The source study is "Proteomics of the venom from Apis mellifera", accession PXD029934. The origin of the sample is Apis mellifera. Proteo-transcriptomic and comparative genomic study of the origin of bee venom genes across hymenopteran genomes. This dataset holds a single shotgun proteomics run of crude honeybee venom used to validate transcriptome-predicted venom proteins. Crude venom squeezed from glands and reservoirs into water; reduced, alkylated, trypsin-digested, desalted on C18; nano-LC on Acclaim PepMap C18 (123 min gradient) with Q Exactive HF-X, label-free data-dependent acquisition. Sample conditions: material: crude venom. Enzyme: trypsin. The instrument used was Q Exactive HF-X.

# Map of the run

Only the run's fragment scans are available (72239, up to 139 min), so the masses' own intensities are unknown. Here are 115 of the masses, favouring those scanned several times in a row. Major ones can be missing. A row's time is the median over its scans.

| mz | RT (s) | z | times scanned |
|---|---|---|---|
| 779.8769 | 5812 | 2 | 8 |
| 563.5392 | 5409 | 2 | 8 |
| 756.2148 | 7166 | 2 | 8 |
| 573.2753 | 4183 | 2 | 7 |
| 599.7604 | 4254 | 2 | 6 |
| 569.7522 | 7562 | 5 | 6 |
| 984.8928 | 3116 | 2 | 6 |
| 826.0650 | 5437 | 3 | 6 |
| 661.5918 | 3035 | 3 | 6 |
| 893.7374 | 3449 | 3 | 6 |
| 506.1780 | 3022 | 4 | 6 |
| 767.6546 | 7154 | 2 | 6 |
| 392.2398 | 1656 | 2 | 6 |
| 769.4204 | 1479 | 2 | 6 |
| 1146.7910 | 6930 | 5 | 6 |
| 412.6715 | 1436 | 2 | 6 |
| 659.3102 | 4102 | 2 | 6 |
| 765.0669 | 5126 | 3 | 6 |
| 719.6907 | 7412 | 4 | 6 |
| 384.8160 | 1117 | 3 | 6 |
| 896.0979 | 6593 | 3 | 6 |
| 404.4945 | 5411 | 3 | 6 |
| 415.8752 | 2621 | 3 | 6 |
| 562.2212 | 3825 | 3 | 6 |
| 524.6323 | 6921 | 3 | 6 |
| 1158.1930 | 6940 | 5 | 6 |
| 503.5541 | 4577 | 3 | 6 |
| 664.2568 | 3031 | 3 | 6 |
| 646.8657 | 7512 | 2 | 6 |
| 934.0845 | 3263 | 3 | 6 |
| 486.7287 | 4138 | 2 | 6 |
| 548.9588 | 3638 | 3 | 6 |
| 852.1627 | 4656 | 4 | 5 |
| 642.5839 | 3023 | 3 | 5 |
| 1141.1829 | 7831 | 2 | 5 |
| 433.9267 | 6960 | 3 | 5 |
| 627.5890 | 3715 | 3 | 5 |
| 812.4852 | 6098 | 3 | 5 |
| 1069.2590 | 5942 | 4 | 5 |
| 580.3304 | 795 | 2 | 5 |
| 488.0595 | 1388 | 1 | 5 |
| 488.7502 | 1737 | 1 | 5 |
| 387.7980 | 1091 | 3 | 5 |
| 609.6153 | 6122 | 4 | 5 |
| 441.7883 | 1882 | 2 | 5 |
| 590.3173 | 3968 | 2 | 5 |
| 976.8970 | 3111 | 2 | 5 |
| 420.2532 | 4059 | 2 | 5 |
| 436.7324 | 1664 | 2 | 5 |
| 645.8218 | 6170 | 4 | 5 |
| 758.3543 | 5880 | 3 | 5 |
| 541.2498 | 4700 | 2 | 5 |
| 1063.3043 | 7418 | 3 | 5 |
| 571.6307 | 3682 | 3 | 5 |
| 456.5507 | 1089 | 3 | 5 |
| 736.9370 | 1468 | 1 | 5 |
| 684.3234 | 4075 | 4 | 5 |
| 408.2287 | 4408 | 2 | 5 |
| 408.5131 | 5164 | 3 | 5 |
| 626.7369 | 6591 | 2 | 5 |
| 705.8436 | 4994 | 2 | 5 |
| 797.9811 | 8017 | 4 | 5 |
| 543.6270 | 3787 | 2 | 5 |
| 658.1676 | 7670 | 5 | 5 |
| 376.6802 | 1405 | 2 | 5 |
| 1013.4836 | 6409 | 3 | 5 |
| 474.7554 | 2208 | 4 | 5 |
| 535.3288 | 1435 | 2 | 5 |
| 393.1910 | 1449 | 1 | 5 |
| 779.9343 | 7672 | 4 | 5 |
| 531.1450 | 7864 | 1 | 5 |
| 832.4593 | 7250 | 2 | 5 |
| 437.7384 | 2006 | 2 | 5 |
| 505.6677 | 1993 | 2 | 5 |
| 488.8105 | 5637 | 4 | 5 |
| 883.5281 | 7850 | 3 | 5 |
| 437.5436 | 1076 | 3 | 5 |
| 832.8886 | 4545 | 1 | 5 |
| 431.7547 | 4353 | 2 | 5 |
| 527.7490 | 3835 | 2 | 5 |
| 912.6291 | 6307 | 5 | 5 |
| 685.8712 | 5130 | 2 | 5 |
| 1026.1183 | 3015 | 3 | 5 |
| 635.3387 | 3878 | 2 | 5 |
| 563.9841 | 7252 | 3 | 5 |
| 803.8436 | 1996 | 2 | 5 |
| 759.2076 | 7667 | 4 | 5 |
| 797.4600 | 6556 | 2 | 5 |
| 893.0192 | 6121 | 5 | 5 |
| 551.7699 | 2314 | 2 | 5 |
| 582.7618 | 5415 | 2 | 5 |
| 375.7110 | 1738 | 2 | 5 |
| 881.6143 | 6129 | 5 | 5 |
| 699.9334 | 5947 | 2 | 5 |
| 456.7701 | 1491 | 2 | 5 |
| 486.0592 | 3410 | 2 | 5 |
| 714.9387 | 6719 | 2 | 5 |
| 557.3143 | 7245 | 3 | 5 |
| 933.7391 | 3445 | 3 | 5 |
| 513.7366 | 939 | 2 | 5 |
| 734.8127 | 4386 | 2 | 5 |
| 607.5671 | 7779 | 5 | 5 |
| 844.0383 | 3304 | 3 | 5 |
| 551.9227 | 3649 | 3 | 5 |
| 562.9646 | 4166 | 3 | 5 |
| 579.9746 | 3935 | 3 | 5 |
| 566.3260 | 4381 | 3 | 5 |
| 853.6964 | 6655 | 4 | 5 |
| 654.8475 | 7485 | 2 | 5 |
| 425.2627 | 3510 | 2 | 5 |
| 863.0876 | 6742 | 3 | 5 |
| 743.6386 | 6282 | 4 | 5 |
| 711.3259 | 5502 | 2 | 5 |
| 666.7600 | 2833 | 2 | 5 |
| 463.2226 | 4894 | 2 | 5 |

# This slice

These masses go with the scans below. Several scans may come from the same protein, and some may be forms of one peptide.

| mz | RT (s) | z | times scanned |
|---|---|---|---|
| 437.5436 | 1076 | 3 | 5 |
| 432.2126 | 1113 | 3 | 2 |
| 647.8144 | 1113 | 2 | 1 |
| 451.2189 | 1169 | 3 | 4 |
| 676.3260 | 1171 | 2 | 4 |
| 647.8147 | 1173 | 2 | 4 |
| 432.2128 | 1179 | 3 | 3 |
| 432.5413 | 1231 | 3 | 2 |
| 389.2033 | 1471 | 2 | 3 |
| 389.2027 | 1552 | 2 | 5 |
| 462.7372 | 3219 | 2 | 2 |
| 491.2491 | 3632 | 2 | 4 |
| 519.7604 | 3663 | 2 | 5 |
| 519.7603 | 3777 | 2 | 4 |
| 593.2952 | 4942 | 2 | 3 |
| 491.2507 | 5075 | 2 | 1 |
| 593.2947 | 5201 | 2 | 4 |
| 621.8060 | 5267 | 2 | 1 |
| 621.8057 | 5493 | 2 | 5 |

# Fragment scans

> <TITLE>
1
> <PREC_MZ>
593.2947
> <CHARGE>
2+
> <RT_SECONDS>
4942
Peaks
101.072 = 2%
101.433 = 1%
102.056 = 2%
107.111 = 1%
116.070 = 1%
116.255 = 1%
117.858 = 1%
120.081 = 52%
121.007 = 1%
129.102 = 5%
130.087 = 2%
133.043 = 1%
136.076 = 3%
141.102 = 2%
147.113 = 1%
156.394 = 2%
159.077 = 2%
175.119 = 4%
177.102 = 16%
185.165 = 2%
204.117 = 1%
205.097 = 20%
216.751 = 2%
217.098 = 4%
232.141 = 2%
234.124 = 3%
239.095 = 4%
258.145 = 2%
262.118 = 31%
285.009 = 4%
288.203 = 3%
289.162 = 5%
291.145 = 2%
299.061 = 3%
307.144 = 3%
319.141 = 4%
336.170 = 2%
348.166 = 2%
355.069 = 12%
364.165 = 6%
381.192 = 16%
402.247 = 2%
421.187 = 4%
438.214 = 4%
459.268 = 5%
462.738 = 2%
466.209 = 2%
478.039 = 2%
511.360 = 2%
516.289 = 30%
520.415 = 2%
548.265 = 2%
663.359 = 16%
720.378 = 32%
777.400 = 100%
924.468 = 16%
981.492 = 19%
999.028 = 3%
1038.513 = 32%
Peak labels:
y1	175.119
y2	232.141
y3	289.162
y4	402.247
y5	459.268
y6	516.289
y7	663.359
y8	720.378
y9	777.400
y10	924.468
y10++	462.738
y11	981.492
y12	1038.513
b2	205.097
b3	262.118
b5	466.209
a2	177.102
a3	234.124
a5	438.214
internal-GGFG	319.141
F immonium	120.081
Possible sequences: {"FGGFGGFGGLGGR": 0.99}
Protein: Allergen Api m 6.03 / Api m 6.04 (P83563)

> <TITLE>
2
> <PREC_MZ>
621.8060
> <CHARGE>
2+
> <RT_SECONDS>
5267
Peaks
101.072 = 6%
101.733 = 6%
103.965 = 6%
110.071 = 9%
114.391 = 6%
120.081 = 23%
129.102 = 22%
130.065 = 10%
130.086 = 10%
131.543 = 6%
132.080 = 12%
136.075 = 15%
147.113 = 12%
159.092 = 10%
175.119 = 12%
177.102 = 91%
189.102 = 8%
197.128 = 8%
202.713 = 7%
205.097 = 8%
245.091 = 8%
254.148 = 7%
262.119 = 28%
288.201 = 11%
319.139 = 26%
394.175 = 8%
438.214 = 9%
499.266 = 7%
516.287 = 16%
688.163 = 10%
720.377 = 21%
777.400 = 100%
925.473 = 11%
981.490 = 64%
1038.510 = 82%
Relative to scan 1, this peptide measures about 57.02 Da heavier. Recurring here: that scan's y1, y6, y8, y9, y11 and y12. Shifted by that mass: scan 1's b2 to 262.119 (b3 here), b3 to 319.139 (b4 here).
Peak labels:
y1	175.119
y6	516.287
y8	720.377
y9	777.400
y11	981.490
y12	1038.510
b2	205.097
b3	262.119
b4	319.139
y6-NH3	499.266
a2	177.102
F immonium	120.081
Possible sequences: {"GFGGFGGFGGLGGR": 0.99}
Protein: Allergen Api m 6.03 / Api m 6.04 (P83563)

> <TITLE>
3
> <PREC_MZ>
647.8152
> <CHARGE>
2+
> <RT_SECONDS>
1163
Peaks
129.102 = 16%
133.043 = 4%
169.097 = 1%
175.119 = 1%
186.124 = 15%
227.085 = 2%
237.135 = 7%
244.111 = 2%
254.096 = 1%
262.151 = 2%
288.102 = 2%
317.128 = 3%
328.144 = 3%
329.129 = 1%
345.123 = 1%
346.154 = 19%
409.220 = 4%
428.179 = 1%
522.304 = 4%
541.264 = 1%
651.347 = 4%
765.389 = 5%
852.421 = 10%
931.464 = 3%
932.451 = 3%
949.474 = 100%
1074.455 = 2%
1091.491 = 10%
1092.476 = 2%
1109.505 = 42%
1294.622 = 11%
Peak labels:
y1	175.119
y2	262.151
y3	409.220
y4	522.304
y5	651.347
y6	765.389
y7	852.421
y8	949.474
y9	1109.505
b2	186.124
b3	346.154
y8-H2O	931.464
y8-NH3	932.451
y9-H2O	1091.491
y9-NH3	1092.476
b2-NH3	169.097
b3-H2O	328.144
b3-NH3	329.129
parent	1294.622
internal-C(cam)PS	345.123
internal-PSNE	428.179
internal-PSNEI	541.264
C(cam) immonium	133.043
Possible sequences: {"GKC(cam)PSNEIFSR": 0.99}
Protein: Allergen Api m 6.03 / Api m 6.04 (P83563)

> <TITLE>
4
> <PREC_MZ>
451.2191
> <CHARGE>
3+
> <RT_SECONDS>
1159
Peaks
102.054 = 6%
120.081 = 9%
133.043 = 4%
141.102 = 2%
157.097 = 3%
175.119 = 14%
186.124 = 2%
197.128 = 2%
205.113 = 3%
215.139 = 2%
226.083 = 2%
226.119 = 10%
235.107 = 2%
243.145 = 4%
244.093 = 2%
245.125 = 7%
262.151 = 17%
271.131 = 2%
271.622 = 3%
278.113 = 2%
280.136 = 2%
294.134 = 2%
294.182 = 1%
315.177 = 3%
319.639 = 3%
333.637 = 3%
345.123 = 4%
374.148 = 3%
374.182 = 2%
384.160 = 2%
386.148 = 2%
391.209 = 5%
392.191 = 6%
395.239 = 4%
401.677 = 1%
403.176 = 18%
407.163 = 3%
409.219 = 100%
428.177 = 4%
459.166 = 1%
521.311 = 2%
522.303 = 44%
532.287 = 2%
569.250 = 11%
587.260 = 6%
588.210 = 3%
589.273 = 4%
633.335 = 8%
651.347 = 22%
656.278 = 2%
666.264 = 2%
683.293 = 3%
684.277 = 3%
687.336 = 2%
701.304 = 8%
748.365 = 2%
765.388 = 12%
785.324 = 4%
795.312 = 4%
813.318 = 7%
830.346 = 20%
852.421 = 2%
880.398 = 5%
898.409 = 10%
Against scan 3, this peptide measures about 57.02 Da heavier. The peaks in common include that scan's y1, y2, y3, y4, y5, y6 and y7. Moved by the same mass: that scan's b2 to 243.145, b3 to 403.176.
Peak labels:
y1	175.119
y2	262.151
y3	409.219
y3++	205.113
y4	522.303
y5	651.347
y6	765.388
y7	852.421
b2	243.145
b3	403.176
b5	587.260
b5++	294.134
b6	701.304
b7	830.346
b10++	589.273
y2-NH3	245.125
y3-H2O	391.209
y3-NH3	392.191
y5-H2O	633.335
y6-NH3	748.365
b2-NH3	226.119
b3-NH3	386.148
b5-H2O	569.250
b6-H2O	683.293
b6-NH3	684.277
b7-NH3	813.318
b7-NH3++	407.163
internal-NE-H2O	226.083
internal-FS	235.107
internal-NE	244.093
internal-C(cam)PS	345.123
internal-PSNE	428.177
internal-C(cam)PSN	459.166
E immonium	102.054
F immonium	120.081
C(cam) immonium	133.043
Possible sequences: {"(cam)-GKC(cam)PSNEIFSR": 0.75, "anything else": 0.25}
Protein: Allergen Api m 6.03 / Api m 6.04 (P83563), if the peptide is right

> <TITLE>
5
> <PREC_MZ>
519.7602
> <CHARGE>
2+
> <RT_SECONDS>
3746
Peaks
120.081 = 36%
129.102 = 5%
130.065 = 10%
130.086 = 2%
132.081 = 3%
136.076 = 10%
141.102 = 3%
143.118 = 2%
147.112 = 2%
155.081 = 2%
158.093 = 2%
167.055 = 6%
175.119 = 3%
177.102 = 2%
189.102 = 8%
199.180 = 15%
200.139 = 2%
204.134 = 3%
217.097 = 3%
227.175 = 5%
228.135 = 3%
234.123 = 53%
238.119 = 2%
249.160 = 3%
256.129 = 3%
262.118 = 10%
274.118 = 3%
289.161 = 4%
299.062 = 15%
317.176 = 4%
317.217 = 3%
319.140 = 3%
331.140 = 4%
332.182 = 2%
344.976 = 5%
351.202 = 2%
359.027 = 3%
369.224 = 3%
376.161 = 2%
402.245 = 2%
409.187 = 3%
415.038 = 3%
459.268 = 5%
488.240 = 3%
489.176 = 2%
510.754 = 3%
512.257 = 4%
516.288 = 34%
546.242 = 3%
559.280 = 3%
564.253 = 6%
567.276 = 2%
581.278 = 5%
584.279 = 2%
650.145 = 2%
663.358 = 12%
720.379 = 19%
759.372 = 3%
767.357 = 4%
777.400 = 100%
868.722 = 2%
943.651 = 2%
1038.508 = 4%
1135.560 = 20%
Relative to scan 1, this peptide measures about 147.07 Da lighter. Shared peaks include scan 1's y1, y3, y4, y5, y6, y7, y8 and y9. Shifted by that mass: scan 1's b5 to 319.140 (b4 here).
Peak labels:
y1	175.119
y3	289.161
y4	402.245
y5	459.268
y6	516.288
y7	663.358
y7++	332.182
y8	720.379
y9	777.400
b3	262.118
b4	319.140
b5	376.161
y1-NH3	158.093
a3	234.123
parent-H2O++	510.754
parent	1038.508
internal-GGL	228.135
internal-FGGF	409.187
F immonium	120.081
Possible sequences: {"GGFGGFGGLGGR": 0.99}
Protein: Allergen Api m 6.03 / Api m 6.04 (P83563)

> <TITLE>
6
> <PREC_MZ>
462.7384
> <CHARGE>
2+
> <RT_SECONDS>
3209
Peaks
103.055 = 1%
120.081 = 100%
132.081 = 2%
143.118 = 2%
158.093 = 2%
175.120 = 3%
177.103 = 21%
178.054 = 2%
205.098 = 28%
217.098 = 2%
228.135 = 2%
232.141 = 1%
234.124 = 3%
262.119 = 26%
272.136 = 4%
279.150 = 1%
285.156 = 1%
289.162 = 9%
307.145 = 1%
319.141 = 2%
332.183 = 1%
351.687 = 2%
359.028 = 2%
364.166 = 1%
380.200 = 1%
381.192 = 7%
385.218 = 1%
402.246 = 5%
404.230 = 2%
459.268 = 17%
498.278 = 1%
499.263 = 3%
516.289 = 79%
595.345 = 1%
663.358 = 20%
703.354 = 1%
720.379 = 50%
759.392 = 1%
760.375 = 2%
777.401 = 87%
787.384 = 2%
Compared with scan 5, this peptide measures about 114.04 Da lighter. The peaks in common include that scan's y3, y4, y5, y6, y7, y7++, y8 and y9. Moved by the same mass: scan 5's b4 to 205.098 (b2 here), b5 to 262.119 (b3 here).
Peak labels:
y1	175.120
y2	232.141
y3	289.162
y4	402.246
y5	459.268
y6	516.289
y7	663.358
y7++	332.183
y8	720.379
y9	777.401
b2	205.098
b3	262.119
y1-NH3	158.093
y3-NH3	272.136
y4-NH3	385.218
y6-NH3	499.263
y8-NH3	703.354
y9-NH3	760.375
a2	177.103
a3	234.124
internal-GGL	228.135
internal-GGLG	285.156
internal-GGFG	319.141
F immonium	120.081
Possible sequences: {"FGGFGGLGGR": 0.99}
Protein: Allergen Api m 6.03 / Api m 6.04 (P83563)

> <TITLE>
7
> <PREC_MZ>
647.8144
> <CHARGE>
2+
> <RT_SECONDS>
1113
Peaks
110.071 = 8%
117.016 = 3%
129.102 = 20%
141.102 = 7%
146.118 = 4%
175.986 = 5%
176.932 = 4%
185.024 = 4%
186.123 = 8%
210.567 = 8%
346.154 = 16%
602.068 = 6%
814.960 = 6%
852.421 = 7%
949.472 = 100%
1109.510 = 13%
The same precursor as scan 3. Shared peaks include that scan's b2, b3, y7, y8 and y9.
Peak labels:
y7	852.421
y8	949.472
y9	1109.510
b2	186.123
b3	346.154
Possible sequences: {"GKC(cam)PSNEIFSR": 0.90}
Protein: Allergen Api m 6.03 / Api m 6.04 (P83563)

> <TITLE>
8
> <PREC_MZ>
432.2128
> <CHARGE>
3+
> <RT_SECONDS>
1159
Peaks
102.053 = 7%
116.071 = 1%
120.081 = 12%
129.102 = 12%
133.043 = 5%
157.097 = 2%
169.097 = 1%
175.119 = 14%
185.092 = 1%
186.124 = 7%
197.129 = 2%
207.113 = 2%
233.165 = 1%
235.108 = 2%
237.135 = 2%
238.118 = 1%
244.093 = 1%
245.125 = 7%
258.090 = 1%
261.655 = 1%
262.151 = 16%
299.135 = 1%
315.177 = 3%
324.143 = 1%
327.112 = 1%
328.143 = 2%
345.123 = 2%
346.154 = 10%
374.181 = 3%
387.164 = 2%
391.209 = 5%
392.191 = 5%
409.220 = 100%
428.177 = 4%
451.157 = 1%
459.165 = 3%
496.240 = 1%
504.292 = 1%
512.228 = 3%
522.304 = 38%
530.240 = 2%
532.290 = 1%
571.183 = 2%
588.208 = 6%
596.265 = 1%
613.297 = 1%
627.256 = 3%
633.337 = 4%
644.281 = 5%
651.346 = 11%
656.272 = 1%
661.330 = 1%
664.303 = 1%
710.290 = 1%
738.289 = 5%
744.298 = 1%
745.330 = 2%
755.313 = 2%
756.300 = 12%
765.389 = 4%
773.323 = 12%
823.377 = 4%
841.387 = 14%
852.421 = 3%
Same neutral mass as scan 3, at another charge and at about the same time. Shared peaks include that scan's b3, y1, y2, y3, y4, y5, y6 and y7.
Peak labels:
y1	175.119
y2	262.151
y3	409.220
y4	522.304
y4++	261.655
y5	651.346
y6	765.389
y7	852.421
b2	186.124
b3	346.154
b5	530.240
b6	644.281
b7	773.323
b7++	387.164
y2-NH3	245.125
y3-H2O	391.209
y3-NH3	392.191
y4-H2O	504.292
y5-H2O	633.337
b2-NH3	169.097
b3-H2O	328.143
b5-H2O	512.228
b6-NH3	627.256
b7-H2O	755.313
b7-NH3	756.300
a7	745.330
internal-PS-CO	157.097
internal-PS	185.092
internal-FS-CO	207.113
internal-FS	235.108
internal-NE	244.093
internal-C(cam)P	258.090
internal-PSN	299.135
internal-C(cam)PS-H2O	327.112
internal-C(cam)PS	345.123
internal-PSNE	428.177
internal-C(cam)PSN	459.165
F immonium	120.081
C(cam) immonium	133.043
Possible sequences: {"GKC(cam)PSNEIFSR": 0.98}
Protein: Allergen Api m 6.03 / Api m 6.04 (P83563)

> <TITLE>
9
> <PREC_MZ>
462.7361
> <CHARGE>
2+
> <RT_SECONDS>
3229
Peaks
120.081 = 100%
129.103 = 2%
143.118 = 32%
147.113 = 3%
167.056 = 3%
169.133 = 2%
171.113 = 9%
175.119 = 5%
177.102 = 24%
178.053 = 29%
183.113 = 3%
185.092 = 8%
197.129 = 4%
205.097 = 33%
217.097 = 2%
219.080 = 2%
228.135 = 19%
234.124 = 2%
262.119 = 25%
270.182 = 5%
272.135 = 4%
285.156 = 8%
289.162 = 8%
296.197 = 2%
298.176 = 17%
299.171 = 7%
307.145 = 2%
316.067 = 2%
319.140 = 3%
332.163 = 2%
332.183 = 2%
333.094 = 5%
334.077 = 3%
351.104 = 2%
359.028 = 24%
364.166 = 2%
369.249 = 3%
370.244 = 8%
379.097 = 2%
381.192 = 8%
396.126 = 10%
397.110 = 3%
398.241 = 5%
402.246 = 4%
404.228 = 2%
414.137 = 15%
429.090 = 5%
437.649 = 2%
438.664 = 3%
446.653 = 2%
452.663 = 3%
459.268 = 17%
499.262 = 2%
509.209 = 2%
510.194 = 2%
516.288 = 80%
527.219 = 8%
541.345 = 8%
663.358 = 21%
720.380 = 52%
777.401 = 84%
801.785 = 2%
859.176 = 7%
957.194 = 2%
Same precursor as scan 6 and at about the same time. The peaks in common include that scan's y3, y4, y5, y6, y7, y7++, y8 and y9.
Peak labels:
y1	175.119
y3	289.162
y4	402.246
y5	459.268
y6	516.288
y7	663.358
y7++	332.183
y8	720.380
y9	777.401
b2	205.097
b3	262.119
y3-NH3	272.135
y6-NH3	499.262
a2	177.102
a3	234.124
internal-GL-CO	143.118
internal-GL	171.113
internal-GGL	228.135
internal-GGLG	285.156
internal-GGFG	319.140
F immonium	120.081
Possible sequences: {"FGGFGGLGGR": 0.90}
Protein: Allergen Api m 6.03 / Api m 6.04 (P83563)

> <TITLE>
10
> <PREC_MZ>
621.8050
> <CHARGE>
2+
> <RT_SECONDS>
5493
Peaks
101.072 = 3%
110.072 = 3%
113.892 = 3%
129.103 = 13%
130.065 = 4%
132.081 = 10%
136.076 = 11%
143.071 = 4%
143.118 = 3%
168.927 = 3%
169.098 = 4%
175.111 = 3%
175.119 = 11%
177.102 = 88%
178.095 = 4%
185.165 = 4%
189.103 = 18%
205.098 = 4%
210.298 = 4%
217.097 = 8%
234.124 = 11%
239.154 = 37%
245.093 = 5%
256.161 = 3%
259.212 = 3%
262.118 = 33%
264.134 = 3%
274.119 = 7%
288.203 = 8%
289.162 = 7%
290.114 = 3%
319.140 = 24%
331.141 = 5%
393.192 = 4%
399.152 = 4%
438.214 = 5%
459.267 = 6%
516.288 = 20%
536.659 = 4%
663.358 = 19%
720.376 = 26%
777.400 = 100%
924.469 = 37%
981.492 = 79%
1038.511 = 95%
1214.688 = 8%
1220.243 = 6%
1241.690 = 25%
The same precursor as scan 2, but 4 min later. Shared peaks include scan 2's b3, b4, y1, y6, y8, y9, y11 and y12.
Peak labels:
y1	175.119
y3	289.162
y5	459.267
y6	516.288
y7	663.358
y8	720.376
y9	777.400
y10	924.469
y11	981.492
y12	1038.511
b2	205.098
b3	262.118
b4	319.140
a2	177.102
a3	234.124
Possible sequences: {"GFGGFGGFGGLGGR": 0.99}
Protein: Allergen Api m 6.03 / Api m 6.04 (P83563)

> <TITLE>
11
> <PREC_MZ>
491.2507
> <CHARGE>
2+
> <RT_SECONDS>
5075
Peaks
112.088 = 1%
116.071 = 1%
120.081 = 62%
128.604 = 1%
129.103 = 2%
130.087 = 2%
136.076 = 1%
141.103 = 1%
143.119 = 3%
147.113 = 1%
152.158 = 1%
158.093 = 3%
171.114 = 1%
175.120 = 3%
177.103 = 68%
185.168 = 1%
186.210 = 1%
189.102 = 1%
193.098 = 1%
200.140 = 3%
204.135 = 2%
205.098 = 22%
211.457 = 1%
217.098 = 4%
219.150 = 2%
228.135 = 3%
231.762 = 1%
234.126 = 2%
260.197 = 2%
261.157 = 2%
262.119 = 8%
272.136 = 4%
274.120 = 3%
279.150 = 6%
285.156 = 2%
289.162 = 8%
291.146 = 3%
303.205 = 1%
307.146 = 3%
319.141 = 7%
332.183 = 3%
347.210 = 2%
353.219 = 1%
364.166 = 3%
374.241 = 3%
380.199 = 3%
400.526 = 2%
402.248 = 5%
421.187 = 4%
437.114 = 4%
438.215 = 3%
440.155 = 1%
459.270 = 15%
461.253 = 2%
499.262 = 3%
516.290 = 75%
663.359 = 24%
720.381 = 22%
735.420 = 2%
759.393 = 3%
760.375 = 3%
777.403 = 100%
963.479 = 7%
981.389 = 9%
Compared with scan 5, this peptide measures about 57.02 Da lighter. The peaks in common include scan 5's y3, y4, y5, y6, y7, y7++, y8 and y9. Moved by the same mass: scan 5's b3 to 205.098 (b2 here), b4 to 262.119 (b3 here), b5 to 319.141 (b4 here).
Peak labels:
y1	175.120
y3	289.162
y4	402.248
y5	459.270
y6	516.290
y7	663.359
y7++	332.183
y8	720.381
y9	777.403
b2	205.098
b3	262.119
b4	319.141
y1-NH3	158.093
y3-NH3	272.136
y6-NH3	499.262
y9-NH3	760.375
a2	177.103
a3	234.126
a4	291.146
internal-GL-CO	143.119
internal-GL	171.114
internal-GGL	228.135
internal-GGLG	285.156
R-NH3 immonium	112.088
F immonium	120.081
Possible sequences: {"GFGGFGGLGGR": 0.99}
Protein: Allergen Api m 6.03 / Api m 6.04 (P83563)

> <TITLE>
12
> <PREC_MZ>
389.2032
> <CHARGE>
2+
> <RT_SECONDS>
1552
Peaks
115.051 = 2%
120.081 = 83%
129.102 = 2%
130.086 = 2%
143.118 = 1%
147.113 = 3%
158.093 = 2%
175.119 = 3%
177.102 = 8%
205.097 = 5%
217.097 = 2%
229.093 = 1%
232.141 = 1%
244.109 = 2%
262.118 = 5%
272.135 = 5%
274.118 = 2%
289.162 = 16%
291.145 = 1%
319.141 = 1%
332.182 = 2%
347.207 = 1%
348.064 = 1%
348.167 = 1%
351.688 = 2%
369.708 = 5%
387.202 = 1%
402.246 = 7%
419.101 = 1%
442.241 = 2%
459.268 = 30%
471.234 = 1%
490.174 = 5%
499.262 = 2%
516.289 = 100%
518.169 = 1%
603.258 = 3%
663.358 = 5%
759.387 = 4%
Against scan 9, this peptide measures about 147.07 Da lighter. Recurring here: scan 9's y1, y3, y4, y5, y6, y7 and y7++. Shifted by that mass: scan 9's b3 to 115.051 (b2 here).
Peak labels:
y1	175.119
y2	232.141
y3	289.162
y4	402.246
y5	459.268
y6	516.289
y7	663.358
y7++	332.182
b2	115.051
b3	262.118
b4	319.141
y1-NH3	158.093
y3-NH3	272.135
y5-NH3	442.241
y6-NH3	499.262
b3-H2O	244.109
b6-H2O	471.234
a4	291.145
internal-GF-CO	177.102
internal-GF	205.097
F immonium	120.081
Possible sequences: {"GGFGGLGGR": 0.99}
Protein: Allergen Api m 6.03 / Api m 6.04 (P83563)

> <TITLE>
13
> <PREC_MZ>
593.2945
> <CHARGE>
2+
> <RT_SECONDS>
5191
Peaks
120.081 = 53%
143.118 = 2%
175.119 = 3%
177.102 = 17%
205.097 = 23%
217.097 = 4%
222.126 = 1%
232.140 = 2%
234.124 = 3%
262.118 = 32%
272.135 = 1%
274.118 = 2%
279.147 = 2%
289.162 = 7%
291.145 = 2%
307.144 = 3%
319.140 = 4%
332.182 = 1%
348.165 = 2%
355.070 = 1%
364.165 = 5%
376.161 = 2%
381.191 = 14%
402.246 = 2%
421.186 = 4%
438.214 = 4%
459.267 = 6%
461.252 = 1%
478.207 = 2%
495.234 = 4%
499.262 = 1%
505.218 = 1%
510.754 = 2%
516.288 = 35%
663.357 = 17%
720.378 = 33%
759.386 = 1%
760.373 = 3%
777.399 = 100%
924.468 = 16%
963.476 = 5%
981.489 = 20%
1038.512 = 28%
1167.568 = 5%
The same precursor as scan 1, but 4 min later. The peaks in common include scan 1's y5, y6, y7, y8, y9, y10, y11 and y12.
Peak labels:
y1	175.119
y2	232.140
y3	289.162
y4	402.246
y5	459.267
y6	516.288
y7	663.357
y7++	332.182
y8	720.378
y9	777.399
y10	924.468
y11	981.489
y12	1038.512
b2	205.097
b3	262.118
y3-NH3	272.135
y6-NH3	499.262
y9-NH3	760.373
b6-H2O	505.218
a2	177.102
a3	234.124
internal-GGFG	319.140
F immonium	120.081
Possible sequences: {"FGGFGGFGGLGGR": 0.99}
Protein: Allergen Api m 6.03 / Api m 6.04 (P83563)

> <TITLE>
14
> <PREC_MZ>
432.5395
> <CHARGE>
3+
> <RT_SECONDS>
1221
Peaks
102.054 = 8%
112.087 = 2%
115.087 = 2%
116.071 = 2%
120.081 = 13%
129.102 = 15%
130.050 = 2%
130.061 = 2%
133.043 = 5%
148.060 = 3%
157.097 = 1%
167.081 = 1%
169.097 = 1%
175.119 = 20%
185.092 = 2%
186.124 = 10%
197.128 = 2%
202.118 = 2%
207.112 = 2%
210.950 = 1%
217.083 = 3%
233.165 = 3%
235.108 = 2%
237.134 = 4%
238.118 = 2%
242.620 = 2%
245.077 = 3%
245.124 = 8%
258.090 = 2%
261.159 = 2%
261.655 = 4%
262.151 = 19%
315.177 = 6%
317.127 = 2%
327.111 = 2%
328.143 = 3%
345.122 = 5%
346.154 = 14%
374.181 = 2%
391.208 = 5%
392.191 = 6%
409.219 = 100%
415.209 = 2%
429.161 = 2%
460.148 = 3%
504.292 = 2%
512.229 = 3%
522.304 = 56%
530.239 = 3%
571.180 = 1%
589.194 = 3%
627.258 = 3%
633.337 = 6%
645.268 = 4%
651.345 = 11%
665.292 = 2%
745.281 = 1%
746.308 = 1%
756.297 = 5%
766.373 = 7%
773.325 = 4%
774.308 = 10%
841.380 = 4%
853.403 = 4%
Compared with scan 8, the neutral mass is about 0.98 Da heavier. The peaks in common include that scan's b3, b5, y1, y2, y3, y4, y4++ and y5. Shifted by that mass: scan 8's b6 to 645.268, b7 to 774.308, y6 to 766.373, y7 to 853.403.
Peak labels:
y1	175.119
y2	262.151
y3	409.219
y4	522.304
y4++	261.655
y5	651.345
y6	766.373
y7	853.403
b2	186.124
b3	346.154
b5	530.239
b6	645.268
b7	774.308
y2-NH3	245.124
y3-H2O	391.208
y3-NH3	392.191
y4-H2O	504.292
y5-H2O	633.337
b2-NH3	169.097
b3-H2O	328.143
b5-H2O	512.229
b6-H2O	627.258
b7-H2O	756.297
a7	746.308
internal-PS-CO	157.097
internal-PS-H2O	167.081
internal-PS	185.092
internal-FS-CO	207.112
internal-N(deam)E-CO	217.083
internal-IF-CO	233.165
internal-FS	235.108
internal-N(deam)E	245.077
internal-C(cam)P	258.090
internal-IF	261.159
internal-C(cam)PS-H2O	327.111
internal-C(cam)PS	345.122
internal-PSN(deam)E	429.161
internal-C(cam)PSN(deam)	460.148
E immonium	102.054
R-NH3 immonium	112.087
F immonium	120.081
C(cam) immonium	133.043
Possible sequences: {"GKC(cam)PSN(deam)EIFSR": 0.98}
Protein: Allergen Api m 6.03 / Api m 6.04 (P83563)

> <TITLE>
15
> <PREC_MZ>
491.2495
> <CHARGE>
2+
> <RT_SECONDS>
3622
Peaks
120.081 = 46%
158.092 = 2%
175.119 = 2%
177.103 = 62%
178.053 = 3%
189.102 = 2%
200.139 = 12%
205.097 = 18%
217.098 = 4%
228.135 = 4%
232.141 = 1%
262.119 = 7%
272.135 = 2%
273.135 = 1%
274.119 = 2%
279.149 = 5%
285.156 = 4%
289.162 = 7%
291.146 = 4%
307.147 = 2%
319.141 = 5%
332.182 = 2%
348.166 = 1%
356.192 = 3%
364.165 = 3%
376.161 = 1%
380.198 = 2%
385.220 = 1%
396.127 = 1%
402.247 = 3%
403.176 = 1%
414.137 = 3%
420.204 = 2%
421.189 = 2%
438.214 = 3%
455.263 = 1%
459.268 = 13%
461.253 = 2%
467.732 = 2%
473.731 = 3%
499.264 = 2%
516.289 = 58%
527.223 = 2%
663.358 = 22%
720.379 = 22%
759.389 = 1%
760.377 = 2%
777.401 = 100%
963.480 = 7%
Same precursor as scan 11, but 24 min earlier. Shared peaks include scan 11's y3, y4, y5, y6, y7, y7++, y8 and y9.
Peak labels:
y1	175.119
y2	232.141
y3	289.162
y4	402.247
y5	459.268
y6	516.289
y7	663.358
y7++	332.182
y8	720.379
y9	777.401
b2	205.097
b3	262.119
b4	319.141
y1-NH3	158.092
y3-NH3	272.135
y4-NH3	385.220
y6-NH3	499.264
y9-NH3	760.377
a2	177.103
a4	291.146
internal-GGL	228.135
internal-GGLG	285.156
F immonium	120.081
Possible sequences: {"GFGGFGGLGGR": 0.99}
Protein: Allergen Api m 6.03 / Api m 6.04 (P83563)

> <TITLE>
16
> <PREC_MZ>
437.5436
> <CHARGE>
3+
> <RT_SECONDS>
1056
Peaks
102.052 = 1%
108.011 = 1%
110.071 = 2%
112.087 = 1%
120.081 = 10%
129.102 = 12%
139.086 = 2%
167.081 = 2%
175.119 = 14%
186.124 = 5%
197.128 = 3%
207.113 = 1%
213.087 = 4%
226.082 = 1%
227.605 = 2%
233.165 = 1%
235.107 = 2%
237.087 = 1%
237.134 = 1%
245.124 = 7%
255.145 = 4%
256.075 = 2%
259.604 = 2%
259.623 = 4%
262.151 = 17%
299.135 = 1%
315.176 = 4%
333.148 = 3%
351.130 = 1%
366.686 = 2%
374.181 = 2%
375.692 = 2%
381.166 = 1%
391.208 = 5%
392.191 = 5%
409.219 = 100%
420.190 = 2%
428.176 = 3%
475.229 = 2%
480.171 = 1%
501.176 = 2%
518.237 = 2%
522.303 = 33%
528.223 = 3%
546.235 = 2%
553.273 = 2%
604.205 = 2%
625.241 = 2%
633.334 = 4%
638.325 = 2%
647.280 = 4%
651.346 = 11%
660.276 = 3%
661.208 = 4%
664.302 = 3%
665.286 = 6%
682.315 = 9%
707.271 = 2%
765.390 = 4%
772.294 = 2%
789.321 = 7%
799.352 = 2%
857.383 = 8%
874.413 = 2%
Compared with scan 8, this peptide measures about 15.99 Da heavier. The peaks in common include that scan's b2, y1, y2, y3, y4, y5 and y6. Shifted by that mass: that scan's b5 to 546.235, b6 to 660.276, b7 to 789.321.
Peak labels:
y1	175.119
y2	262.151
y3	409.219
y4	522.303
y5	651.346
y6	765.390
b2	186.124
b5	546.235
b6	660.276
b7	789.321
y2-NH3	245.124
y3-H2O	391.208
y3-NH3	392.191
y5-H2O	633.334
b5-H2O	528.223
b7-NH3	772.294
a5	518.237
internal-FS-CO	207.113
internal-FS	235.107
R-NH3 immonium	112.087
F immonium	120.081
Possible sequences: {"GKC(cam)P(ox)SNEIFSR": 0.70, "anything else": 0.30}
Protein: Allergen Api m 6.03 / Api m 6.04 (P83563), if the peptide is right

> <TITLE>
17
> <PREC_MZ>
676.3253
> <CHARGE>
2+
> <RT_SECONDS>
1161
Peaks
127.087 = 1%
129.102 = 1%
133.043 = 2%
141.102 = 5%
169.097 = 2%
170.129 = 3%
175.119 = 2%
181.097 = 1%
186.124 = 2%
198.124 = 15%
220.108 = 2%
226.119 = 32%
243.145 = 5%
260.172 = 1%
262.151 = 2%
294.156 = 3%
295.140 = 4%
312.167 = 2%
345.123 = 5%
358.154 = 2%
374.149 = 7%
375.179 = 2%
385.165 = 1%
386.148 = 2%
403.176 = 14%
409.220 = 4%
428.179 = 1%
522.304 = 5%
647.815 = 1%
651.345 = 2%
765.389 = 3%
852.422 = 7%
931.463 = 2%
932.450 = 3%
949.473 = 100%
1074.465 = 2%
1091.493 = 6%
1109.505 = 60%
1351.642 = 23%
Relative to scan 8, the neutral mass is about 57.02 Da heavier. Recurring here: that scan's y1, y2, y3, y4, y5, y6 and y7. Moved by the same mass: that scan's b2 to 243.145, b3 to 403.176.
Peak labels:
y1	175.119
y2	262.151
y3	409.220
y4	522.304
y5	651.345
y6	765.389
y7	852.422
y8	949.473
y9	1109.505
y10++	647.815
b2	243.145
b3	403.176
y8-H2O	931.463
y8-NH3	932.450
y9-H2O	1091.493
b2-NH3	226.119
b3-H2O	385.165
b3-NH3	386.148
a3	375.179
parent	1351.642
internal-C(cam)PS	345.123
internal-PSNE	428.179
C(cam) immonium	133.043
Possible sequences: {"GK(cam)C(cam)PSNEIFSR": 0.65, "(cam)-GKC(cam)PSNEIFSR": 0.10, "anything else": 0.25}
These differ only in where the modification sits.
Protein: Allergen Api m 6.03 / Api m 6.04 (P83563), if the peptide is right

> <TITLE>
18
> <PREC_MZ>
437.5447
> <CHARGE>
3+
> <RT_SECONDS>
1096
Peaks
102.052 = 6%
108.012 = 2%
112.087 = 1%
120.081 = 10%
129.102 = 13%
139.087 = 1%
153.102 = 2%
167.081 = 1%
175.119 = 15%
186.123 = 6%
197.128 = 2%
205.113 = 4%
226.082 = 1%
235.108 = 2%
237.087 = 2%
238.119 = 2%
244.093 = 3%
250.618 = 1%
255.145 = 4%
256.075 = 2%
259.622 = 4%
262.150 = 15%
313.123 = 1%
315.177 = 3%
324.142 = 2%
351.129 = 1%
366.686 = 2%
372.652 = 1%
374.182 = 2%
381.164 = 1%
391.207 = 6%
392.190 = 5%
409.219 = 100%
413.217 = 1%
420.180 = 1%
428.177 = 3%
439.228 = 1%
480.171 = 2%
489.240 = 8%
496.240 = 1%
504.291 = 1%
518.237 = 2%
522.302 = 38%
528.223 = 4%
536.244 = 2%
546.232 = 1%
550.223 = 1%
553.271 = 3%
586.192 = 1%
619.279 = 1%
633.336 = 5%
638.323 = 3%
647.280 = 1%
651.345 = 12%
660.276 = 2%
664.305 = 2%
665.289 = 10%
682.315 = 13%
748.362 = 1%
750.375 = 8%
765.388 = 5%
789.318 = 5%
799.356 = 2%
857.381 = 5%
Compared with scan 8, the neutral mass is about 16.00 Da heavier. The peaks in common include scan 8's b2, y1, y2, y3, y4, y5 and y6. Shifted by that mass: that scan's b5 to 546.232, b6 to 660.276, b7 to 789.318.
Peak labels:
y1	175.119
y2	262.150
y3	409.219
y3++	205.113
y4	522.302
y5	651.345
y6	765.388
b2	186.123
b5	546.232
b6	660.276
b7	789.318
y3-H2O	391.207
y3-NH3	392.190
y4-H2O	504.291
y5-H2O	633.336
y6-NH3	748.362
b5-H2O	528.223
a5	518.237
internal-NE-H2O	226.082
internal-FS	235.108
internal-NE	244.093
R-NH3 immonium	112.087
F immonium	120.081
Possible sequences: {"GKC(cam)P(ox)SNEIFSR": 0.70, "anything else": 0.30}
Protein: Allergen Api m 6.03 / Api m 6.04 (P83563), if the peptide is right

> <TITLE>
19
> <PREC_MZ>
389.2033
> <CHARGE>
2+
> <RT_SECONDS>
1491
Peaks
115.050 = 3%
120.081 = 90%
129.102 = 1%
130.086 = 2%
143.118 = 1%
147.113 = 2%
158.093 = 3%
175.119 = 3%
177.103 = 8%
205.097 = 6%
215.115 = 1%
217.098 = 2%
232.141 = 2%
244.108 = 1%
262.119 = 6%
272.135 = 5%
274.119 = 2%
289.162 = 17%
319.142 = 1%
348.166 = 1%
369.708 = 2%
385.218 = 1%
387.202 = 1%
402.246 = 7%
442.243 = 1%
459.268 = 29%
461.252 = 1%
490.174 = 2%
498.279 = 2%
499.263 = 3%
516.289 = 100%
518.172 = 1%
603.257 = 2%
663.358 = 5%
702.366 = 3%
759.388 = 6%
The same precursor as scan 12. The peaks in common include that scan's b4, y1, y2, y3, y4, y5, y6 and y7.
Peak labels:
y1	175.119
y2	232.141
y3	289.162
y4	402.246
y5	459.268
y6	516.289
y7	663.358
b2	115.050
b3	262.119
b4	319.142
y1-NH3	158.093
y2-NH3	215.115
y3-NH3	272.135
y4-NH3	385.218
y5-NH3	442.243
y6-NH3	499.263
b3-H2O	244.108
internal-GF-CO	177.103
internal-GF	205.097
F immonium	120.081
Possible sequences: {"GGFGGLGGR": 0.99}
Protein: Allergen Api m 6.03 / Api m 6.04 (P83563)

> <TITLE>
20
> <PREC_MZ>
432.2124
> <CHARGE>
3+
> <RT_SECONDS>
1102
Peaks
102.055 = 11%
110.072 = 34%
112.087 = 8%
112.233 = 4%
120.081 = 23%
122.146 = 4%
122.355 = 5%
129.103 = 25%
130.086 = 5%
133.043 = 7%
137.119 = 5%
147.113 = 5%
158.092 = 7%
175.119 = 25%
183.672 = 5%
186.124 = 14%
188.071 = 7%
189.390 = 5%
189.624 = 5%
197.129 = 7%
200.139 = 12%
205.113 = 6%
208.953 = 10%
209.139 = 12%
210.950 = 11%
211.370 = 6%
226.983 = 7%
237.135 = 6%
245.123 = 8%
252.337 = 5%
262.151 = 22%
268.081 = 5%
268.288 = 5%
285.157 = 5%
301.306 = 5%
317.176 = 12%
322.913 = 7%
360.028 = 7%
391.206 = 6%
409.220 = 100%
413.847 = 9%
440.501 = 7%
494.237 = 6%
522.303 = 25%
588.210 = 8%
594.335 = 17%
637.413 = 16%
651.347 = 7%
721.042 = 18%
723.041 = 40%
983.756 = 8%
The same neutral mass as scan 3, at another charge. Recurring here: that scan's b2, y1, y2, y3, y4 and y5.
Peak labels:
y1	175.119
y2	262.151
y3	409.220
y3++	205.113
y4	522.303
y5	651.347
b2	186.124
y1-NH3	158.092
y2-NH3	245.123
y3-H2O	391.206
E immonium	102.055
R-NH3 immonium	112.087
F immonium	120.081
C(cam) immonium	133.043
Possible sequences: {"GKC(cam)PSNEIFSR": 0.99}
Protein: Allergen Api m 6.03 / Api m 6.04 (P83563)

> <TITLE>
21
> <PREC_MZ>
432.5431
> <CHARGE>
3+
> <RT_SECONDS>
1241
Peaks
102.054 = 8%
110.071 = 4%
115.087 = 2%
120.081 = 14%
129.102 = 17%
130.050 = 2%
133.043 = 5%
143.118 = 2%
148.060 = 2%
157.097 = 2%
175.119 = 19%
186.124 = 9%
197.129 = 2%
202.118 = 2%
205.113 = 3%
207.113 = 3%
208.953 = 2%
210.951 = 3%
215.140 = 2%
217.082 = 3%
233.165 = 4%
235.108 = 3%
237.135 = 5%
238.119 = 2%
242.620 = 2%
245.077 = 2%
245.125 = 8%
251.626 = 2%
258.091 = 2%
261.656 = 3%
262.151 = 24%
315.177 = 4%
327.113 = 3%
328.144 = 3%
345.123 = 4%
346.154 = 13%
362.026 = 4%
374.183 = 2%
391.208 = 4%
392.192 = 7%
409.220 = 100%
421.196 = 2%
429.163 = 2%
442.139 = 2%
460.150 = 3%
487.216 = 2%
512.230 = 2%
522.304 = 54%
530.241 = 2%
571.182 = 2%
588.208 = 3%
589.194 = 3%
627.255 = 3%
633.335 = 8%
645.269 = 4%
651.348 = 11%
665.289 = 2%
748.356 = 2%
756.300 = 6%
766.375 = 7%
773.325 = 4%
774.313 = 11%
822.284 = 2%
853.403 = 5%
Same precursor as scan 14 and at about the same time. Recurring here: that scan's y1, y2, y3, y4, y4++, y5, y6 and y7.
Peak labels:
y1	175.119
y2	262.151
y3	409.220
y3++	205.113
y4	522.304
y4++	261.656
y5	651.348
y6	766.375
y7	853.403
b2	186.124
b3	346.154
b5	530.241
b6	645.269
b7	774.313
y2-NH3	245.125
y3-H2O	391.208
y3-NH3	392.192
y5-H2O	633.335
b3-H2O	328.144
b5-H2O	512.230
b6-H2O	627.255
b7-H2O	756.300
internal-FS-CO	207.113
internal-N(deam)E-CO	217.082
internal-FS	235.108
internal-N(deam)E	245.077
internal-C(cam)P	258.091
internal-C(cam)PS-H2O	327.113
internal-C(cam)PS	345.123
internal-PSN(deam)E	429.163
internal-C(cam)PSN(deam)	460.150
E immonium	102.054
F immonium	120.081
C(cam) immonium	133.043
Possible sequences: {"GKC(cam)PSN(deam)EIFSR": 0.90}
Protein: Allergen Api m 6.03 / Api m 6.04 (P83563)

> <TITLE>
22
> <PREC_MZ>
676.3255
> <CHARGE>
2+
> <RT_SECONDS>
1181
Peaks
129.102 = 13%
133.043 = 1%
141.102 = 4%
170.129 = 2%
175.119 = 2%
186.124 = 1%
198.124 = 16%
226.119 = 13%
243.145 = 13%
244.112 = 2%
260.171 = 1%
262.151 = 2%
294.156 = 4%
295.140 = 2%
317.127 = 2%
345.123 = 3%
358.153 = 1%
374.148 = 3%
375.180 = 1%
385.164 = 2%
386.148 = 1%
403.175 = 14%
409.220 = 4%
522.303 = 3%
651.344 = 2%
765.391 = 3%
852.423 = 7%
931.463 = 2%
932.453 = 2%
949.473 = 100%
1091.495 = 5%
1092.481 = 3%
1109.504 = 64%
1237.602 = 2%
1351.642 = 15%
Against scan 8, this peptide measures about 57.02 Da heavier. The peaks in common include that scan's y1, y2, y3, y4, y5, y6 and y7. Shifted by that mass: that scan's b2 to 243.145, b3 to 403.175.
Peak labels:
y1	175.119
y2	262.151
y3	409.220
y4	522.303
y5	651.344
y6	765.391
y7	852.423
y8	949.473
y9	1109.504
y10	1237.602
b2	243.145
b3	403.175
y8-H2O	931.463
y8-NH3	932.453
y9-H2O	1091.495
y9-NH3	1092.481
b2-NH3	226.119
b3-H2O	385.164
b3-NH3	386.148
a3	375.180
parent	1351.642
internal-C(cam)PS	345.123
C(cam) immonium	133.043
Possible sequences: {"(cam)-GKC(cam)PSNEIFSR": 0.65, "GK(cam)C(cam)PSNEIFSR": 0.20, "anything else": 0.15}
These differ only in where the modification sits.
Protein: Allergen Api m 6.03 / Api m 6.04 (P83563)

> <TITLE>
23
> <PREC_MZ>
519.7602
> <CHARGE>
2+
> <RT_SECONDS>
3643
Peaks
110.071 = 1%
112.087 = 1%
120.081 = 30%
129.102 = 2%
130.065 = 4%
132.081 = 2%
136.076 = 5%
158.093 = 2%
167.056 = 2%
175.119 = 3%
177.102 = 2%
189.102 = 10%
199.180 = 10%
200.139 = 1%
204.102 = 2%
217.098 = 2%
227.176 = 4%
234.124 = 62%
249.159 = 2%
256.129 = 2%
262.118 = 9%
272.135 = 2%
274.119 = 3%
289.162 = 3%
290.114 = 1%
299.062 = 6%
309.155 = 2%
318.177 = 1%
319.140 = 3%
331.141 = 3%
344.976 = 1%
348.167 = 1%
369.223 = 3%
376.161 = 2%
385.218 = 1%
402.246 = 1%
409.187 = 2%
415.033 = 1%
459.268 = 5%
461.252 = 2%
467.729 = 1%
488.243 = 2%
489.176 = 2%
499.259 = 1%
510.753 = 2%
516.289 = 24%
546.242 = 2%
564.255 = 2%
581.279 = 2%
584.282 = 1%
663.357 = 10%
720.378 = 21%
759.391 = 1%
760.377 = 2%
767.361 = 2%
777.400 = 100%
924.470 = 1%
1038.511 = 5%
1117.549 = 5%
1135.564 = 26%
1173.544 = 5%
The same precursor as scan 5, but 2 min earlier. Recurring here: that scan's y1, y3, y4, y5, y6, y7, y8 and y9.
Peak labels:
y1	175.119
y3	289.162
y4	402.246
y5	459.268
y6	516.289
y7	663.357
y8	720.378
y9	777.400
y10	924.470
b3	262.118
b4	319.140
b5	376.161
y1-NH3	158.093
y3-NH3	272.135
y4-NH3	385.218
y6-NH3	499.259
y9-NH3	760.377
a3	234.124
a5	348.167
parent-H2O++	510.753
parent	1038.511
internal-FGGF	409.187
R-NH3 immonium	112.087
F immonium	120.081
Possible sequences: {"GGFGGFGGLGGR": 0.99}
Protein: Allergen Api m 6.03 / Api m 6.04 (P83563)

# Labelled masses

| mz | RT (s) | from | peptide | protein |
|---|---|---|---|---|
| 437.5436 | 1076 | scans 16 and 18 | GKC(cam)P(ox)SNEIFSR (uncertain) | Allergen Api m 6.03 / Api m 6.04 (P83563), if the peptide is right |
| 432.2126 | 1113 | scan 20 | GKC(cam)PSNEIFSR | Allergen Api m 6.03 / Api m 6.04 (P83563) |
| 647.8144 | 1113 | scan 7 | GKC(cam)PSNEIFSR | Allergen Api m 6.03 / Api m 6.04 (P83563) |
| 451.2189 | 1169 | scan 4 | (cam)-GKC(cam)PSNEIFSR (uncertain) | Allergen Api m 6.03 / Api m 6.04 (P83563), if the peptide is right |
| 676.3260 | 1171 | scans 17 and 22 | (cam)-GKC(cam)PSNEIFSR (site uncertain) | Allergen Api m 6.03 / Api m 6.04 (P83563) |
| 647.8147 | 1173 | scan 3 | GKC(cam)PSNEIFSR | Allergen Api m 6.03 / Api m 6.04 (P83563) |
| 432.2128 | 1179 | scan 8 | GKC(cam)PSNEIFSR | Allergen Api m 6.03 / Api m 6.04 (P83563) |
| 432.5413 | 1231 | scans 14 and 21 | GKC(cam)PSN(deam)EIFSR | Allergen Api m 6.03 / Api m 6.04 (P83563) |
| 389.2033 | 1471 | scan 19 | GGFGGLGGR | Allergen Api m 6.03 / Api m 6.04 (P83563) |
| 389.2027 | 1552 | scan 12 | GGFGGLGGR | Allergen Api m 6.03 / Api m 6.04 (P83563) |
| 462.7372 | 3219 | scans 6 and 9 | FGGFGGLGGR | Allergen Api m 6.03 / Api m 6.04 (P83563) |
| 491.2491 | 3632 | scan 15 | GFGGFGGLGGR | Allergen Api m 6.03 / Api m 6.04 (P83563) |
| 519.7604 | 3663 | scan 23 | GGFGGFGGLGGR | Allergen Api m 6.03 / Api m 6.04 (P83563) |
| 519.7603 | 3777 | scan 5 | GGFGGFGGLGGR | Allergen Api m 6.03 / Api m 6.04 (P83563) |
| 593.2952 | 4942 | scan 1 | FGGFGGFGGLGGR | Allergen Api m 6.03 / Api m 6.04 (P83563) |
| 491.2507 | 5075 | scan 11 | GFGGFGGLGGR | Allergen Api m 6.03 / Api m 6.04 (P83563) |
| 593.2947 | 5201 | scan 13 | FGGFGGFGGLGGR | Allergen Api m 6.03 / Api m 6.04 (P83563) |
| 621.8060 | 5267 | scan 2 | GFGGFGGFGGLGGR | Allergen Api m 6.03 / Api m 6.04 (P83563) |
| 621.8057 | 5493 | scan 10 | GFGGFGGFGGLGGR | Allergen Api m 6.03 / Api m 6.04 (P83563) |

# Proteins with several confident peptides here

- Scans 1, 2, 3, 5, 6, 7, 8, 9, 10, 11, 12, 13, 14, 15, 19, 20, 21, 22 and 23: 7 peptides of Allergen Api m 6.03 / Api m 6.04 (P83563). These scans cover residues 21-45 of its 92 residues. Scans 4, 16, 17 and 18 may belong here too.